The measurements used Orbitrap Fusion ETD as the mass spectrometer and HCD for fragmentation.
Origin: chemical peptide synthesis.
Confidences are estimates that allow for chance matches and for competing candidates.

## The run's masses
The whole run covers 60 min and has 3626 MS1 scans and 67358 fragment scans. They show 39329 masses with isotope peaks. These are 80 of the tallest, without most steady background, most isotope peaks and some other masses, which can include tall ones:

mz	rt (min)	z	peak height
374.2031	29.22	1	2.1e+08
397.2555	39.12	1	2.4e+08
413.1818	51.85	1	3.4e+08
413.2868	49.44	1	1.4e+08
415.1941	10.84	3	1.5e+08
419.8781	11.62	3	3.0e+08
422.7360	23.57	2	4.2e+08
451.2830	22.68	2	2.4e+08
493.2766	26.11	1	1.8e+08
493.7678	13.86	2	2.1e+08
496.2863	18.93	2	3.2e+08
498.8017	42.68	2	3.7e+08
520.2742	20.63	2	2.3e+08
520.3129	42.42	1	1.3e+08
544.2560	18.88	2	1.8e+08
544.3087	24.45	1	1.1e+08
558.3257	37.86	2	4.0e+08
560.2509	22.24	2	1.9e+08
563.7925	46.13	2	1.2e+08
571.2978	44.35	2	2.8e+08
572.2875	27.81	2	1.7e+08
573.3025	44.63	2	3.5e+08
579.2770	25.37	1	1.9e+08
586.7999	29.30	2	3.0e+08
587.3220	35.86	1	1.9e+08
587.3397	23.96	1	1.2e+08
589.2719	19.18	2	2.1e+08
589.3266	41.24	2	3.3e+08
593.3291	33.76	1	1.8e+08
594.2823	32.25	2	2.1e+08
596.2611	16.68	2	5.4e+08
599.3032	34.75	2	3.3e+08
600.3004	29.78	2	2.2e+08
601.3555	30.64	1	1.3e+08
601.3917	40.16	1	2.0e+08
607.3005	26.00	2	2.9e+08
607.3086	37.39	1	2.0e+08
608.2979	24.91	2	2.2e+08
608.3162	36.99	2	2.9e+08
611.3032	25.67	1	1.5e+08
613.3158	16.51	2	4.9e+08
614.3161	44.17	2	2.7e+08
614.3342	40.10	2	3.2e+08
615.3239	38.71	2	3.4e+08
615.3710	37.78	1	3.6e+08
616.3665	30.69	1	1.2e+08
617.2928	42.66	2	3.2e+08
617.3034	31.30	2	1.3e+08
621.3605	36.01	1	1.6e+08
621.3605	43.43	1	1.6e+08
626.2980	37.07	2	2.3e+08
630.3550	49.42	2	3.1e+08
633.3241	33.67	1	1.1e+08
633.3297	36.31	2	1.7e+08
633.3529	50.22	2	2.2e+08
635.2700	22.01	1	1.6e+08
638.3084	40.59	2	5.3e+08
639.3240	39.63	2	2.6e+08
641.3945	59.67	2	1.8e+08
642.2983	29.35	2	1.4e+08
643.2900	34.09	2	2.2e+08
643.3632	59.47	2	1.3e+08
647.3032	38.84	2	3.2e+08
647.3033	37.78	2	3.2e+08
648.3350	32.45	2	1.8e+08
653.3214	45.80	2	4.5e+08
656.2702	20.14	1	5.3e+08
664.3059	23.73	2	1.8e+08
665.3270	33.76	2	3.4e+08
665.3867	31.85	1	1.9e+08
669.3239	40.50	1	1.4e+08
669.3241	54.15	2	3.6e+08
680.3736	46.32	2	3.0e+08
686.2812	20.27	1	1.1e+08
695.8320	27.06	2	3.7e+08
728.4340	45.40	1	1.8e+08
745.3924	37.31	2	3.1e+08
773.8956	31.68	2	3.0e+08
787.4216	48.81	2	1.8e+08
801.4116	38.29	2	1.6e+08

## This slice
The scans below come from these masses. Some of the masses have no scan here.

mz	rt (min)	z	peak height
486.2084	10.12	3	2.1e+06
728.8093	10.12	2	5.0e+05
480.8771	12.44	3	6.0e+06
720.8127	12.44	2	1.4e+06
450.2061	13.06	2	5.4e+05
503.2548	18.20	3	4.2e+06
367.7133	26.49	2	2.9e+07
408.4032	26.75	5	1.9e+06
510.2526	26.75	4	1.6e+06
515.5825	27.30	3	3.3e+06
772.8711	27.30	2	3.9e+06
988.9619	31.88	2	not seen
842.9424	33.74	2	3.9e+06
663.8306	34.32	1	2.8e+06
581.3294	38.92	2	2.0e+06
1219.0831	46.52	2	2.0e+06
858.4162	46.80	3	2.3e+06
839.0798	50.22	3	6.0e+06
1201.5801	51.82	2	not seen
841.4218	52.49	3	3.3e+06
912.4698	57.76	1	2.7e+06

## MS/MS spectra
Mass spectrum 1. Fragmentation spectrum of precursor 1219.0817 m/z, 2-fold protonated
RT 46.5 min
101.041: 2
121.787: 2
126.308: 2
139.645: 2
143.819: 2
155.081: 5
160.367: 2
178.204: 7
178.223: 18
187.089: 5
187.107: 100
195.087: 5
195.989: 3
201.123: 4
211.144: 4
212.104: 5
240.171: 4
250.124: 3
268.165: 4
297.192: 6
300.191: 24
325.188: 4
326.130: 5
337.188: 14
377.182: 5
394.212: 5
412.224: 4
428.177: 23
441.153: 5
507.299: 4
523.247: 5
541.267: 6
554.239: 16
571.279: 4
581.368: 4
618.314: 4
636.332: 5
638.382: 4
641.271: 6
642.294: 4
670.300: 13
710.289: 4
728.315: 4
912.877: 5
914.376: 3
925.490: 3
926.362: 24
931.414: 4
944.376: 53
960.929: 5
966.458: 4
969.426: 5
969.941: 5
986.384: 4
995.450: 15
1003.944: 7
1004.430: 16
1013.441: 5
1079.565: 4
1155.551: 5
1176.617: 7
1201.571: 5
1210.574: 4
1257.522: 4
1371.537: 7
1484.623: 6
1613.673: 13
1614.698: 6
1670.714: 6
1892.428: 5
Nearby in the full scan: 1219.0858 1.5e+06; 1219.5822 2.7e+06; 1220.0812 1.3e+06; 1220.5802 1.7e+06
Ions assigned:
mz,ion
155.081,internal GP
187.107,y2
195.087,b2
201.123,internal LS
211.144,internal LP
212.104,internal GPG
268.165,internal PGL
300.191,y3
325.188,internal GPGL
326.130,b3
428.177,internal PSQD
441.153,b4
541.267,internal PSQDI
554.239,b5
581.368,internal PGLSIL
641.271,b6
670.300,internal PSQDIE
710.289,b7-18
912.877,b18^2
926.362,b9-18
944.376,b9
960.929,b19-17^2
969.426,b19^2
969.941,b19^2 iso1
1003.944,b20-18^2
1004.430,b20-17^2
1210.574,precursor-17^2
1371.537,b13
1484.623,b14
1613.673,b15
1614.698,b15 iso1
1670.714,b16
Suggested sequence: GHMDLSSSEPSQDIEGPGLSILPA (0.99)

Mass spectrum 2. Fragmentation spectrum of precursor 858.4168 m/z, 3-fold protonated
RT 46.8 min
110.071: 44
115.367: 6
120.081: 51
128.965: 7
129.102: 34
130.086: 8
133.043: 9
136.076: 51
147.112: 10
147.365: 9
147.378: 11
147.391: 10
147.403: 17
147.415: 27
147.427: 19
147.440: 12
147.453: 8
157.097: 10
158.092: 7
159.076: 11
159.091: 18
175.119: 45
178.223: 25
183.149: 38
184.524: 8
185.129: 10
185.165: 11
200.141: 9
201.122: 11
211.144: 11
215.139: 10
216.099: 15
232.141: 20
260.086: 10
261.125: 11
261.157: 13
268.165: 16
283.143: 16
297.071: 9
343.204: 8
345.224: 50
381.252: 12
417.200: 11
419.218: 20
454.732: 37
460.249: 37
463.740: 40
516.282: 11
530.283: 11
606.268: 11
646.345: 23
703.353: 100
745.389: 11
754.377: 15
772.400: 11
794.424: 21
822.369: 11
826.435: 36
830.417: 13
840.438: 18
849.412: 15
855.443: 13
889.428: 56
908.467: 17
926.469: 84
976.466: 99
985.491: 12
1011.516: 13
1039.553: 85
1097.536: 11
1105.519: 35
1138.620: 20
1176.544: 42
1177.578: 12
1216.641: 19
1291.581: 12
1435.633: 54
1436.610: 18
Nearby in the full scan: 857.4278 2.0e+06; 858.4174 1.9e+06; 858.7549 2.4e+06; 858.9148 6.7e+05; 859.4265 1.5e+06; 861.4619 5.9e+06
Ions assigned:
mz,ion
110.071,Imm-H
129.102,internal VG-28
136.076,Imm-Y
157.097,internal VG
158.092,y1-17
159.091,Imm-W
175.119,y1
183.149,a2
185.129,internal AL
211.144,b2
232.141,y2
260.086,internal GSD
345.224,y3
419.218,b8-18^2
454.732,b9-18^2
460.249,y4
463.740,b9^2
516.282,b5-18
646.345,y5
703.353,y6
754.377,b7
855.443,b8
889.428,y7
908.467,b9-18
926.469,b9
976.466,y8
1039.553,b10
1105.519,y9
1138.620,b11
1176.544,y10
1291.581,y11
1435.633,y13
Suggested sequence: PLHSVGYTALVGSDAESWGWDLGR (0.99)

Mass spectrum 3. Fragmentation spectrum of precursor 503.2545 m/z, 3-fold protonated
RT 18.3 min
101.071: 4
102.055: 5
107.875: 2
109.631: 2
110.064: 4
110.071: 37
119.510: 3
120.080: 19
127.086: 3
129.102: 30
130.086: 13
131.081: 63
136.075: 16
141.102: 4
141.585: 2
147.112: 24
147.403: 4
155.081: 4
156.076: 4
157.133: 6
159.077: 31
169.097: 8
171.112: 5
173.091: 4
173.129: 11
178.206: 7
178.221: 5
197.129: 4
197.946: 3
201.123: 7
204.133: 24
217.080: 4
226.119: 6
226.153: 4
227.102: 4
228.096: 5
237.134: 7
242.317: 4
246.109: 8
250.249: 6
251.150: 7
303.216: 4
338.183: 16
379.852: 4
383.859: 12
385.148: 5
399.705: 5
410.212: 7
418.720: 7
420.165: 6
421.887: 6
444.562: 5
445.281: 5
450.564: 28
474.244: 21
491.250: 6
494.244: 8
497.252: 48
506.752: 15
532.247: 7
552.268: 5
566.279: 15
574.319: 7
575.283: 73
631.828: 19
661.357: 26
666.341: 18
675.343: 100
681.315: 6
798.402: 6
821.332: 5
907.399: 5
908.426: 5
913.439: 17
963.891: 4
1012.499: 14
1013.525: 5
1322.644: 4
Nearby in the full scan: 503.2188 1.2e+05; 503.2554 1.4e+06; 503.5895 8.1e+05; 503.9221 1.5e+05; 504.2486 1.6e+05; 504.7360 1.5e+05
Ions assigned:
mz,ion
101.071,Imm-Q
102.055,Imm-E
110.071,Imm-H
129.102,y1-18
130.086,y1-17
131.081,a2
147.112,y1
159.077,b2
173.129,internal SL-28
201.123,internal SL
204.133,y2
217.080,internal SE
228.096,b3-18
237.134,internal HV
246.109,b3
251.150,internal LH
338.183,internal SLH
399.705,y7^2
445.281,y4
450.564,y12^3
474.244,y13^3
497.252,precursor-18^3
506.752,y9^2
532.247,b10^2
566.279,y10-18^2
574.319,y5
575.283,y10^2
631.828,y11^2
661.357,y6
666.341,y12-18^2
675.343,y12^2
681.315,b13^2
798.402,y7
913.439,y8
1012.499,y9
Suggested sequence: SASLHVDHSELQGK (0.99)

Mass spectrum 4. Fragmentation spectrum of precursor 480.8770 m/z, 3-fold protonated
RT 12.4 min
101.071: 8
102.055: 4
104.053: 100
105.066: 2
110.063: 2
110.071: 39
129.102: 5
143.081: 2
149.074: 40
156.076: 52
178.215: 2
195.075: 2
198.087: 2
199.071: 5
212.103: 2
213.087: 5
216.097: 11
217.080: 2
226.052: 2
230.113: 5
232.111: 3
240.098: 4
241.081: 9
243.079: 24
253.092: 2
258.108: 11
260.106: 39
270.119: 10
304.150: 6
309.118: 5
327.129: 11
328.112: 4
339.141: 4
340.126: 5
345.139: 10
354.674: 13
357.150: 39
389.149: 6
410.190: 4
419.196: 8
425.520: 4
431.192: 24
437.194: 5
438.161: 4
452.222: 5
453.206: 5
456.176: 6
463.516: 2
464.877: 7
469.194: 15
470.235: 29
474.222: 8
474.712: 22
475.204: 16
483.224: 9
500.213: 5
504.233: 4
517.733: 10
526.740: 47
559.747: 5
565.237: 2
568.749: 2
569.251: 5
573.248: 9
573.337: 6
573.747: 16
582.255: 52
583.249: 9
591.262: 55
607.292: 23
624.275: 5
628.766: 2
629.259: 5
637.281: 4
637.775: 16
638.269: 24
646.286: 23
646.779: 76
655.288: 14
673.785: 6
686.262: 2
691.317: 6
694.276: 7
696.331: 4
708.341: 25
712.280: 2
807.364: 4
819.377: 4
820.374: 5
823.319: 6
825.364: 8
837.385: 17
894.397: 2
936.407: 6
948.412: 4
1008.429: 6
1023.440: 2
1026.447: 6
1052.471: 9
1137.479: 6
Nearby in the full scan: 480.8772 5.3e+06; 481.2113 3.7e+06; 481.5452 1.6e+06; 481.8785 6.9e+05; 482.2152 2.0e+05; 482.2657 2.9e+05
Ions assigned:
mz,ion
101.071,Imm-Q
102.055,Imm-E
104.053,Imm-M
110.071,Imm-H
156.076,y1
198.087,internal SQ-18
199.071,internal ES-18
216.097,internal SQ
217.080,internal ES
230.113,internal QE-28
232.111,a2
240.098,internal QE-18
243.079,b2-17
253.092,y2-17
258.108,internal QE
260.106,b2
270.119,y2
304.150,y5^2
327.129,internal QES-18
339.141,y3-18
340.126,y3-17
345.139,internal QES
354.674,y6^2
357.150,y3
389.149,b3
410.190,y7-18^2
419.196,y7^2
437.194,y11^3
452.222,y4-18
453.206,y4-17
470.235,y4
474.222,y8-18^2
474.712,y8-17^2
475.204,precursor-17^3
483.224,y8^2
517.733,y9-18^2
526.740,y9^2
582.255,y10-18^2
591.262,y10^2
607.292,y5
646.286,y11-18^2
646.779,y11-17^2
655.288,y11^2
691.317,y6-17
708.341,y6
819.377,y7-18
837.385,y7
948.412,y8-17
1052.471,y9
Suggested sequence: MQESQETHISNH (0.99)

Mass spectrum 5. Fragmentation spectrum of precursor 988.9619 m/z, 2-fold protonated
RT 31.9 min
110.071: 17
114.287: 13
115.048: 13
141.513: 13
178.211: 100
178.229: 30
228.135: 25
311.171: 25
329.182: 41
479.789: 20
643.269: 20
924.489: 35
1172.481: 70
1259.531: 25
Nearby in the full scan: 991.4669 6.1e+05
Ions assigned:
mz,ion
110.071,Imm-H
228.135,b2
311.171,b3-18
329.182,b3
643.269,y6
1172.481,y11
1259.531,y12
Suggested sequence: LNTIIYSPESTDSGNTHQ (0.90)

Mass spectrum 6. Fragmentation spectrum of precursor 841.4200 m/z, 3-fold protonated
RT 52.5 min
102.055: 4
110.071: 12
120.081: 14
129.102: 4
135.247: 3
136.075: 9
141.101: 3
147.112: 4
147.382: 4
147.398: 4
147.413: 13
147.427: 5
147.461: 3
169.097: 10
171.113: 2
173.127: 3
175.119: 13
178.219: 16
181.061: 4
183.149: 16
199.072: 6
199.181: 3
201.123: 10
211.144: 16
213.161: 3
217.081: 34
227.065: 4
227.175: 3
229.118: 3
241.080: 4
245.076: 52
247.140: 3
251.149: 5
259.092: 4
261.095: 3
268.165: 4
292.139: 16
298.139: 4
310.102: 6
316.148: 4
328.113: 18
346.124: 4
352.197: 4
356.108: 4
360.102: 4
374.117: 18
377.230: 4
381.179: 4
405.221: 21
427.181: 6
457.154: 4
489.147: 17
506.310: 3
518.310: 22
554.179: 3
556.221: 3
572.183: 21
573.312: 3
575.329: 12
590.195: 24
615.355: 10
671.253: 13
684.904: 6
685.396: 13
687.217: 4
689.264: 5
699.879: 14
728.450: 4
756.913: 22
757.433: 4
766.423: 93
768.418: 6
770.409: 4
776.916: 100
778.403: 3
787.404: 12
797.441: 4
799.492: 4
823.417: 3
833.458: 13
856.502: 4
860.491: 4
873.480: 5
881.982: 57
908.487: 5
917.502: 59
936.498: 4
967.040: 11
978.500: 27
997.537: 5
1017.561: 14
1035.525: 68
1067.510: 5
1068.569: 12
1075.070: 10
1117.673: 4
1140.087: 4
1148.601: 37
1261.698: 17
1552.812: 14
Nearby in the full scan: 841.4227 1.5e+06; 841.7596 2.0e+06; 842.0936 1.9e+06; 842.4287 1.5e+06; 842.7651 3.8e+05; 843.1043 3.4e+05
Ions assigned:
mz,ion
102.055,Imm-E
110.071,Imm-H
120.081,Imm-F
136.075,Imm-Y
141.101,internal AP-28
169.097,internal AP
171.113,internal VA
173.127,internal TV-28
175.119,y1
183.149,internal PL-28
199.181,internal LL-28
201.123,internal TV
211.144,internal PL
217.081,a2
227.065,b2-18
227.175,internal LL
241.080,internal EE-18
245.076,b2
251.149,internal HL
259.092,internal EE
268.165,internal VAP
292.139,internal PGH
298.139,internal DTV-18
316.148,internal DTV
346.124,a3
356.108,b3-18
374.117,b3
405.221,internal LPGH
489.147,b4
506.310,y4
518.310,internal PGHLL
572.183,b5-18
575.329,internal PGHLLG
590.195,b5
615.355,internal PLPGHL
671.253,b6-18
689.264,b6
699.879,y12^2
766.423,y6
768.418,y14-17^2
776.916,y14^2
833.458,y15^2
873.480,y16-17^2
881.982,y16^2
908.487,y17-18^2
917.502,y17^2
967.040,y18^2
978.500,y8
1017.561,y19^2
1035.525,y9
1075.070,y20^2
1148.601,y10
1261.698,y11
1552.812,y14
Suggested sequence: DEEDTVAPLPGHLLGPDPYALFR (0.99)

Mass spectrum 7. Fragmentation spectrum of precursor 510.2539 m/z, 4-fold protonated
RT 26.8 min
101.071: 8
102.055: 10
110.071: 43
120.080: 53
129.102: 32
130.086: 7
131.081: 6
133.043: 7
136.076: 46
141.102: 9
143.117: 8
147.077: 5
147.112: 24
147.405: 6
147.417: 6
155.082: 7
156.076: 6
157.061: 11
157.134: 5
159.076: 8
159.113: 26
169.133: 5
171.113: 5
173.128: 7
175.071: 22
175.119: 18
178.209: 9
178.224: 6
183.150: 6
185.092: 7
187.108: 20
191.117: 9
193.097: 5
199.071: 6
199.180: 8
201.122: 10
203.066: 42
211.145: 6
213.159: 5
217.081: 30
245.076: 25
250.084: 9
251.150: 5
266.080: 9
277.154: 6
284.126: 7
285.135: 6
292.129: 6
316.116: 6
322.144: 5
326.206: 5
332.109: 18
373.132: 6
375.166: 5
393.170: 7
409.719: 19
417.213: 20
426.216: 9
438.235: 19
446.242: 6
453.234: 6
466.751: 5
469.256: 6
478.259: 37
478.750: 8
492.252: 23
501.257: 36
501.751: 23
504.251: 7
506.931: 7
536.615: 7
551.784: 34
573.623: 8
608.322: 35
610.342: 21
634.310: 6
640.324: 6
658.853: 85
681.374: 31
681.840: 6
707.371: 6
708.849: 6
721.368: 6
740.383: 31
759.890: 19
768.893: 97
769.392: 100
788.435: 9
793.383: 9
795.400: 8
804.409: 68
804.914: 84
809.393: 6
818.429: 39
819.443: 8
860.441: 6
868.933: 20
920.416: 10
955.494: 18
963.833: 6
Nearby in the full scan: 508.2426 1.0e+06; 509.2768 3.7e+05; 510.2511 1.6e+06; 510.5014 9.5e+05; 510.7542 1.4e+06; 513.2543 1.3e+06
Ions assigned:
mz,ion
102.055,Imm-E
110.071,Imm-H
120.080,Imm-F
136.076,Imm-Y
159.113,a2
175.071,internal SD-28
175.119,y1
187.108,b2
203.066,internal SD
217.081,internal DE-28
245.076,internal DE
251.150,internal LH
284.126,b3-18
285.135,internal FH
292.129,internal AGY
316.116,internal DEA
322.144,internal GYT
332.109,internal SDE
373.132,internal DEAG
393.170,internal AGYT
409.719,y7^2
426.216,y3
478.259,y8^2
536.615,y14^3
551.784,y9^2
608.322,y10^2
610.342,y5
658.853,y11^2
681.374,y6
740.383,y12^2
759.890,y13-18^2
768.893,y13^2
769.392,y13^2 iso1
795.400,y14-18^2
804.409,y14^2
804.914,y14^2 iso1
818.429,y7
819.443,y7 iso1
868.933,y15^2
955.494,y8
Suggested sequence: VSDEAGYTIFHHAALHNR (0.99)

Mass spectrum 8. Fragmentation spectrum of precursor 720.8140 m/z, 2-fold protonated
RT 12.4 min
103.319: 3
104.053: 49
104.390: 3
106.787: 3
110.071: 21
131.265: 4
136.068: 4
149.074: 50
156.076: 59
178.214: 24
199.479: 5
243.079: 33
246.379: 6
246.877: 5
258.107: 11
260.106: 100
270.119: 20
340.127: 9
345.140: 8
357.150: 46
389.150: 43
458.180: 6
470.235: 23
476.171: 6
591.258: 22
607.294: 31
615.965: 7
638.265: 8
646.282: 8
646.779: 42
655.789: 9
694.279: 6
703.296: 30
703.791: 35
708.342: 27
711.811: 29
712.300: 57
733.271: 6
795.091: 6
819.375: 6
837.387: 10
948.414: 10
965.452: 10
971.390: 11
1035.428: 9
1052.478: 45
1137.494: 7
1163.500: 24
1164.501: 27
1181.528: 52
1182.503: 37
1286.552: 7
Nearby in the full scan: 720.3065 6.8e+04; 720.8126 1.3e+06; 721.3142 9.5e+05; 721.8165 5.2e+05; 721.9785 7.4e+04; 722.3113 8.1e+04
The same neutral mass as scan 4, at another charge and at about the same time. Recurring here: that scan's y2, y3, y4, y5, y6, y7, y9 and y10^2.
Ions assigned:
mz,ion
104.053,Imm-M
110.071,Imm-H
156.076,y1
243.079,b2-17
258.107,internal QE
260.106,b2
270.119,y2
340.127,y3-17
345.140,internal QES
357.150,y3
389.150,b3
470.235,y4
476.171,b4
591.258,y10^2
607.294,y5
646.282,y11-18^2
646.779,y11-17^2
708.342,y6
711.811,precursor-18^2
712.300,precursor-17^2
733.271,b6
819.375,y7-18
837.387,y7
948.414,y8-17
965.452,y8
971.390,b8
1035.428,y9-17
1052.478,y9
1163.500,y10-18
1164.501,y10-17
1181.528,y10
Suggested sequence: MQESQETHISNH (0.99)

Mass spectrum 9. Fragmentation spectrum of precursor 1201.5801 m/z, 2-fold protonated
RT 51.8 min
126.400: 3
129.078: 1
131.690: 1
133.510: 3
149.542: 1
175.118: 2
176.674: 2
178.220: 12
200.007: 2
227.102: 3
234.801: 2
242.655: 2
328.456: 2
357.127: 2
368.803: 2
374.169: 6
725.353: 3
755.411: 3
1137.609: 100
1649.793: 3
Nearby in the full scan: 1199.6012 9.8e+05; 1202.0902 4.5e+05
Ions assigned: none
Suggested sequence: KTISYAEC[Carbamidomethyl]LAQMYFFLVFGN (0.40)

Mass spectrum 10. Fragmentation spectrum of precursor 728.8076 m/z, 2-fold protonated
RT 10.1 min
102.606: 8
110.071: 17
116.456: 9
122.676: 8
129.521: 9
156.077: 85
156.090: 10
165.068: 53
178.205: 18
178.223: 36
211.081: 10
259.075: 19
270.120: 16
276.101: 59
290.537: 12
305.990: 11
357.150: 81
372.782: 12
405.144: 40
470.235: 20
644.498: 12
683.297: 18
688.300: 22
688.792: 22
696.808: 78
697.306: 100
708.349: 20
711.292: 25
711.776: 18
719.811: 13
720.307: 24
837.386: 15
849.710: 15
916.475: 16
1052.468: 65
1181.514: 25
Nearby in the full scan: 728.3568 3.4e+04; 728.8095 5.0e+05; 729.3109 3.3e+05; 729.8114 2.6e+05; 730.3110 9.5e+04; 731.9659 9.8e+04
Against scan 8, the neutral mass is about 15.99 Da heavier. Shared peaks include that scan's y1, y2, y3, y4, y6, y7, y9 and y10. Shifted by that mass: that scan's b2 to 276.101, b3 to 405.144.
Ions assigned:
mz,ion
110.071,Imm-H
156.077,y1
259.075,b2-17
270.120,y2
276.101,b2
357.150,y3
405.144,b3
470.235,y4
696.808,precursor-64^2
697.306,precursor-64^2 iso1
708.349,y6
719.811,precursor-18^2
837.386,y7
1052.468,y9
1181.514,y10
Suggested sequence: M[Oxidation]QESQETHISNH (0.99)

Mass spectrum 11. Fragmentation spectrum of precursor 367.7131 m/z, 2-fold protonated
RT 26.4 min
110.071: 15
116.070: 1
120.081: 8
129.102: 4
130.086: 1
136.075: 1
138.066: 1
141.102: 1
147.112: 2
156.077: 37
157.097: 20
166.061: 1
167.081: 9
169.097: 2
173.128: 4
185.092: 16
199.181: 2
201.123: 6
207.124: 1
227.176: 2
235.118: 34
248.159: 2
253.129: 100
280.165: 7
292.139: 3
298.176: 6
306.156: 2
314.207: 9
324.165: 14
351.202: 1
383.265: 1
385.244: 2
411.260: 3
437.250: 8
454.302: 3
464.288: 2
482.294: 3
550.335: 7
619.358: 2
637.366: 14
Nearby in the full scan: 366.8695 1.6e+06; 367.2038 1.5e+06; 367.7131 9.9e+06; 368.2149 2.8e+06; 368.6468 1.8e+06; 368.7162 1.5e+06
Ions assigned:
mz,ion
110.071,Imm-H
116.070,y1
157.097,a2
167.081,b2-18
173.128,internal SL-28
185.092,b2
199.181,internal LL-28
201.123,internal SL
227.176,internal LL
235.118,y2-18
253.129,y2
280.165,b3-18
298.176,b3
306.156,y3-18
314.207,internal SLL
324.165,y3
383.265,a4
385.244,internal SLLA
411.260,b4
437.250,y4
454.302,a5
464.288,b5-18
482.294,b5
550.335,y5
619.358,b6
637.366,y6
Suggested sequence: PSLLAHP (0.80); alternatively PSLLAPH (0.10)
More than one sequence is compatible with the scan.

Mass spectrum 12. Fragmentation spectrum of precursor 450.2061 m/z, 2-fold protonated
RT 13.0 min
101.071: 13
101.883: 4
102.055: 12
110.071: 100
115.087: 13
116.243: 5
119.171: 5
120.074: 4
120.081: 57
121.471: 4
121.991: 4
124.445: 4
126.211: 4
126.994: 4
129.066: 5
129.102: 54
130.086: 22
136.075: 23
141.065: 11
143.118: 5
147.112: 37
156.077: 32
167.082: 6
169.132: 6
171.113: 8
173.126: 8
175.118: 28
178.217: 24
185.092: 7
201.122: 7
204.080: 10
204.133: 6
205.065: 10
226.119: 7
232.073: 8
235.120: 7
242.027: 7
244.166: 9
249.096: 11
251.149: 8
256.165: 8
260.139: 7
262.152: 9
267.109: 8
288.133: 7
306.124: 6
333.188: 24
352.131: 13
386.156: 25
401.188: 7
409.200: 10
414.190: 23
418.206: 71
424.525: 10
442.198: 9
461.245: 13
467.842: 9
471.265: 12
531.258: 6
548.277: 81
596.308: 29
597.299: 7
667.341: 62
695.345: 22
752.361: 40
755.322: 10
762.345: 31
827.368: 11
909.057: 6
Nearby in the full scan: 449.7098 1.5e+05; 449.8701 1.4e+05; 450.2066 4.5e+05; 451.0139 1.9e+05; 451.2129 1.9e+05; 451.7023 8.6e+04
Ions assigned:
mz,ion
101.071,Imm-Q
120.081,Imm-F
141.065,b2-64
175.118,y1
205.065,b2
262.152,y2
288.133,b3-64
333.188,y3
352.131,b3
418.206,precursor-64^2
461.245,y4
531.258,y5-17
548.277,y5
695.345,y6
752.361,y7
Suggested sequence: M[Oxidation]GFSQASR (0.99)

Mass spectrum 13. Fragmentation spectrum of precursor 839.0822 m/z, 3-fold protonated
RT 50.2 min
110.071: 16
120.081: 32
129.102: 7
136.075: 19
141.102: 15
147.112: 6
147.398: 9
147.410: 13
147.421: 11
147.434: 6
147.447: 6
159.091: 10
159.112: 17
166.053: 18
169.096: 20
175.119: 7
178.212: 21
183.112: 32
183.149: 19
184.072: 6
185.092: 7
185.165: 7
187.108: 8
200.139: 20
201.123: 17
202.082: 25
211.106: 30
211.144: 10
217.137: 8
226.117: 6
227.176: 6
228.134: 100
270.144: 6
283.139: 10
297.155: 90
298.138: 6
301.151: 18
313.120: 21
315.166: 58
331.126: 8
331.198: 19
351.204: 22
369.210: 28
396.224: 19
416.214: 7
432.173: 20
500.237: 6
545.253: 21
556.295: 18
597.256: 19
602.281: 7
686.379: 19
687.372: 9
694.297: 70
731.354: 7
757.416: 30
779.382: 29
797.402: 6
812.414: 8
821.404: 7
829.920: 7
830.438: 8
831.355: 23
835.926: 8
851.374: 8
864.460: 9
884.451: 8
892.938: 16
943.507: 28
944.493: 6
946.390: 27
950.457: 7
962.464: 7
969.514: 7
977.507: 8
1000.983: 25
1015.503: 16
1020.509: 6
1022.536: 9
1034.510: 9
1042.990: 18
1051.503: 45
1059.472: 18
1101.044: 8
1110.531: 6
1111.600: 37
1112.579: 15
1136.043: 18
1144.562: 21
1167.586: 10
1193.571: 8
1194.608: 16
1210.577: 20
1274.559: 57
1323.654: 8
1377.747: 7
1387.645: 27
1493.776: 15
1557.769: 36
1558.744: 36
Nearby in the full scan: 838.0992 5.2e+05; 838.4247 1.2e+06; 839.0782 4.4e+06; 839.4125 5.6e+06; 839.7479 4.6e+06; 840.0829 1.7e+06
Ions assigned:
mz,ion
110.071,Imm-H
120.081,Imm-F
159.112,internal SV-28
166.053,y1
169.096,internal SV-18
183.112,internal VT-18
184.072,internal NS-18
187.108,internal SV
200.139,a2
201.123,internal VT
202.082,internal NS
211.106,b2-17
227.176,internal LL
228.134,b2
283.139,internal NSV-18
297.155,b3-18
298.138,b3-17
301.151,internal NSV
313.120,y2
315.166,b3
331.126,internal TDN
396.224,b4-18
432.173,internal TTDN
597.256,y4
694.297,y5
731.354,b7
779.382,y13^2
831.355,y6
835.926,y14^2
892.938,y15^2
946.390,y7
950.457,y16^2
1000.983,y17^2
1015.503,b10
1042.990,y18-17^2
1051.503,y18^2
1059.472,y8
1101.044,y19^2
1136.043,y20-17^2
1144.562,y20^2
1210.577,y10-64
1274.559,y10
1323.654,y11-64
1387.645,y11
1557.769,y13
Suggested sequence: INSVTTDNIGLLSQLDHPHFFM[Oxidation] (0.99)

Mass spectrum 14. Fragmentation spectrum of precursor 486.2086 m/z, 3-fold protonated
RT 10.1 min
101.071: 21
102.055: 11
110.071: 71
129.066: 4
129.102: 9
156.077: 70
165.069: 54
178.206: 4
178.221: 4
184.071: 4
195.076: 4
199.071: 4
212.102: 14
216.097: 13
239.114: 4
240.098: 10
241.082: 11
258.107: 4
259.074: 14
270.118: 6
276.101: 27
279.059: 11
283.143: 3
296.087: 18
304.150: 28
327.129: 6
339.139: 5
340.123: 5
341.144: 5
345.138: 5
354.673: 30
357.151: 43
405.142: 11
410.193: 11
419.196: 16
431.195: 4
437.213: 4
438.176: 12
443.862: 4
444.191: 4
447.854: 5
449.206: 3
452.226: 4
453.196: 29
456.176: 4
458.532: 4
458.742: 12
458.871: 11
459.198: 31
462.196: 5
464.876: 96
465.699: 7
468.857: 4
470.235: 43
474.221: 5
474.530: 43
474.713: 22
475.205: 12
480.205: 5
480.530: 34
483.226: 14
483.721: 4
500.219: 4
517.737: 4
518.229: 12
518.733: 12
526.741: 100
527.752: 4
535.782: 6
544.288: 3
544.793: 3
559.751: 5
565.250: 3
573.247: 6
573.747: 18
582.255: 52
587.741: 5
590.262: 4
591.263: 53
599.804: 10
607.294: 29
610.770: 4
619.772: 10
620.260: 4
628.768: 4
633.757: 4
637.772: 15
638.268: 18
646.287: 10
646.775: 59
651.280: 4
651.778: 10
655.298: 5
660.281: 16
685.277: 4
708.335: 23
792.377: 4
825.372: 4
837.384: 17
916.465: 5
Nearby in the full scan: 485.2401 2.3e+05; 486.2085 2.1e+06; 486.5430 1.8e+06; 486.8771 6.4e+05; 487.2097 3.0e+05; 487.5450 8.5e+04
Same neutral mass as scan 10, at another charge and at about the same time. The peaks in common include scan 10's b2, b3, y1, y2, y3, y4, y6 and y7.
Ions assigned:
mz,ion
101.071,Imm-Q
102.055,Imm-E
110.071,Imm-H
156.077,y1
212.102,b2-64
216.097,internal SQ
239.114,internal TH
240.098,internal QE-18
258.107,internal QE
259.074,b2-17
270.118,y2
276.101,b2
304.150,y5^2
327.129,internal QES-18
339.139,y3-18
340.123,y3-17
341.144,b3-64
345.138,internal QES
354.673,y6^2
357.151,y3
405.142,b3
410.193,y7-18^2
419.196,y7^2
452.226,y4-18
464.876,precursor-64^3
470.235,y4
474.221,y8-18^2
474.713,y8-17^2
480.205,precursor-18^3
480.530,precursor-17^3
483.226,y8^2
483.721,y8^2 iso1
517.737,y9-18^2
518.229,y9-17^2
518.733,y9-17^2 iso1
526.741,y9^2
582.255,y10-18^2
590.262,y5-17
591.263,y10^2
607.294,y5
646.287,y11-18^2
646.775,y11-17^2
651.280,b11^2
655.298,y11^2
685.277,b6-64
708.335,y6
837.384,y7
Suggested sequence: M[Oxidation]QESQETHISNH (0.99)

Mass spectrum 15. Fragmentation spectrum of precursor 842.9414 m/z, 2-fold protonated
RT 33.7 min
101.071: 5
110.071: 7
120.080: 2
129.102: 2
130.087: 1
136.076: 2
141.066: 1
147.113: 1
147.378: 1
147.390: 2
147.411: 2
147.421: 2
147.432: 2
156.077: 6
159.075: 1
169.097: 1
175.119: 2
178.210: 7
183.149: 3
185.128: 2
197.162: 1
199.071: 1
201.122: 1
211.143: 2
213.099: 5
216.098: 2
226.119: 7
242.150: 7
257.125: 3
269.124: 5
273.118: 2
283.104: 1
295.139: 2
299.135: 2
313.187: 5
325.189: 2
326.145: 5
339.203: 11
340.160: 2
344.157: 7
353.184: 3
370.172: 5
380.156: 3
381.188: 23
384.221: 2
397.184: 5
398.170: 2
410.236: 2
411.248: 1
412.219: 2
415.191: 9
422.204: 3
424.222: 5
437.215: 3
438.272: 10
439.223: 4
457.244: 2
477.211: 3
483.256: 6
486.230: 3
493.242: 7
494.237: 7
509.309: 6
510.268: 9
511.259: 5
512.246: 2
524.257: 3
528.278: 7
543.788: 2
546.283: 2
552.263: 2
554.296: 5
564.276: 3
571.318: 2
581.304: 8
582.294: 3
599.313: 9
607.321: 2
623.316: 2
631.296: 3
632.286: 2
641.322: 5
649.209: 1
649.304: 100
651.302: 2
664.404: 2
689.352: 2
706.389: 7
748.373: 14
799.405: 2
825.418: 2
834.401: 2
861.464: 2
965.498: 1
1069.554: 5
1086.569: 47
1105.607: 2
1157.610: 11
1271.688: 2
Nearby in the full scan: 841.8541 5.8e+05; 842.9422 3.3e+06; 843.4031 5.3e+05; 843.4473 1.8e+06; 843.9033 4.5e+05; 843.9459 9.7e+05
Ions assigned:
mz,ion
101.071,Imm-Q
110.071,Imm-H
141.066,b2-18
156.077,y1
159.075,b2
169.097,internal AP
185.128,internal AL
213.099,y2
216.098,internal SQ
226.119,internal PQ
242.150,internal QL
257.125,internal QGA
269.124,b3-18
273.118,internal SQG
313.187,internal GALA
326.145,b4-18
339.203,internal PQL
340.160,internal GNPA
344.157,b4
381.188,y4
397.184,b5-18
398.170,b5-17
410.236,internal LAPQ
415.191,b5
437.215,internal PGNPA
438.272,internal PQLV
494.237,internal PGNPAG
510.268,b6-18
528.278,b6
543.788,y11^2
571.318,a7
581.304,b7-18
582.294,b7-17
599.313,b7
632.286,y7-17
649.304,y7
748.373,y8
861.464,y9
1069.554,y11-17
1086.569,y11
1157.610,y12
Suggested sequence: ASQGALAPQLVPGNPAGH (0.99)

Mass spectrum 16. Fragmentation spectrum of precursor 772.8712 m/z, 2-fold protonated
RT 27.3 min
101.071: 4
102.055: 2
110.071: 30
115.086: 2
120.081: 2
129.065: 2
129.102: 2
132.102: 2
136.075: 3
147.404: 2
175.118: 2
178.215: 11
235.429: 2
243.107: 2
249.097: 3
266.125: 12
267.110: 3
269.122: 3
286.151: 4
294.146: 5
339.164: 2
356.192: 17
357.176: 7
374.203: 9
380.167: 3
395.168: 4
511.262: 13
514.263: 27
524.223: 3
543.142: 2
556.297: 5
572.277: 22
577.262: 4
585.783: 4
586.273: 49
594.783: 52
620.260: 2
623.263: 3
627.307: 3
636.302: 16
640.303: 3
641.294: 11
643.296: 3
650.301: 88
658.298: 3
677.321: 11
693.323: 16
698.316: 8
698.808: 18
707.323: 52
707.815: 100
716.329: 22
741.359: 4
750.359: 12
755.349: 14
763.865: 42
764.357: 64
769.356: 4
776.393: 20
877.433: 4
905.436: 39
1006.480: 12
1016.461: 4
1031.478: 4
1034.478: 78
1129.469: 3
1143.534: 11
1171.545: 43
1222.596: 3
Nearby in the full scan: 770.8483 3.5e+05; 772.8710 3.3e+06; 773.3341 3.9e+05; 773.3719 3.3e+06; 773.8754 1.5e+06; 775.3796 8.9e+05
Ions assigned:
mz,ion
101.071,Imm-Q
102.055,a1
110.071,Imm-H
132.102,y1
136.075,Imm-Y
243.107,internal QN
249.097,internal EH-18
266.125,internal HQ
267.110,internal EH
269.122,b2-17
286.151,b2
356.192,y3-18
357.176,y3-17
374.203,y3
380.167,internal HQN
395.168,internal EHQ
511.262,y4
514.263,b4
577.262,b9-18^2
586.273,b9^2
640.303,y5
641.294,b10-18^2
650.301,b10^2
677.321,b5
698.316,b11-18^2
698.808,b11-17^2
707.323,b11^2
763.865,precursor-18^2
764.357,precursor-17^2
776.393,b6
877.433,a7
905.436,b7
1006.480,a8
1016.461,b8-18
1031.478,y8
1034.478,b8
1129.469,y9-17
1143.534,a9
1171.545,b9
Suggested sequence: ERLDYVEEHQNL (0.99)

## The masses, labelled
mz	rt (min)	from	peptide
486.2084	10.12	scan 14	M[Oxidation]QESQETHISNH
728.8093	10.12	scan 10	M[Oxidation]QESQETHISNH
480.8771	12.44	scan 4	MQESQETHISNH
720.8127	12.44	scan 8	MQESQETHISNH
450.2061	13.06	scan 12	M[Oxidation]GFSQASR
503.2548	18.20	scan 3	SASLHVDHSELQGK
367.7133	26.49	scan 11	PSLLAHP (uncertain)
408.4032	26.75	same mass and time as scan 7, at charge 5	VSDEAGYTIFHHAALHNR
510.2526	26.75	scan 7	VSDEAGYTIFHHAALHNR
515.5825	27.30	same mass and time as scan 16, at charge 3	ERLDYVEEHQNL
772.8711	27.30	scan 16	ERLDYVEEHQNL
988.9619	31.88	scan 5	LNTIIYSPESTDSGNTHQ
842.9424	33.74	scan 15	ASQGALAPQLVPGNPAGH
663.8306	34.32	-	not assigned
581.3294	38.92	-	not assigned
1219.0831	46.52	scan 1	GHMDLSSSEPSQDIEGPGLSILPA
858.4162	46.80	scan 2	PLHSVGYTALVGSDAESWGWDLGR
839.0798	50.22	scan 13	INSVTTDNIGLLSQLDHPHFFM[Oxidation]
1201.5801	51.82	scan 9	KTISYAEC[Carbamidomethyl]LAQMYFFLVFGN (only a guess)
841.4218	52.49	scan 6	DEEDTVAPLPGHLLGPDPYALFR
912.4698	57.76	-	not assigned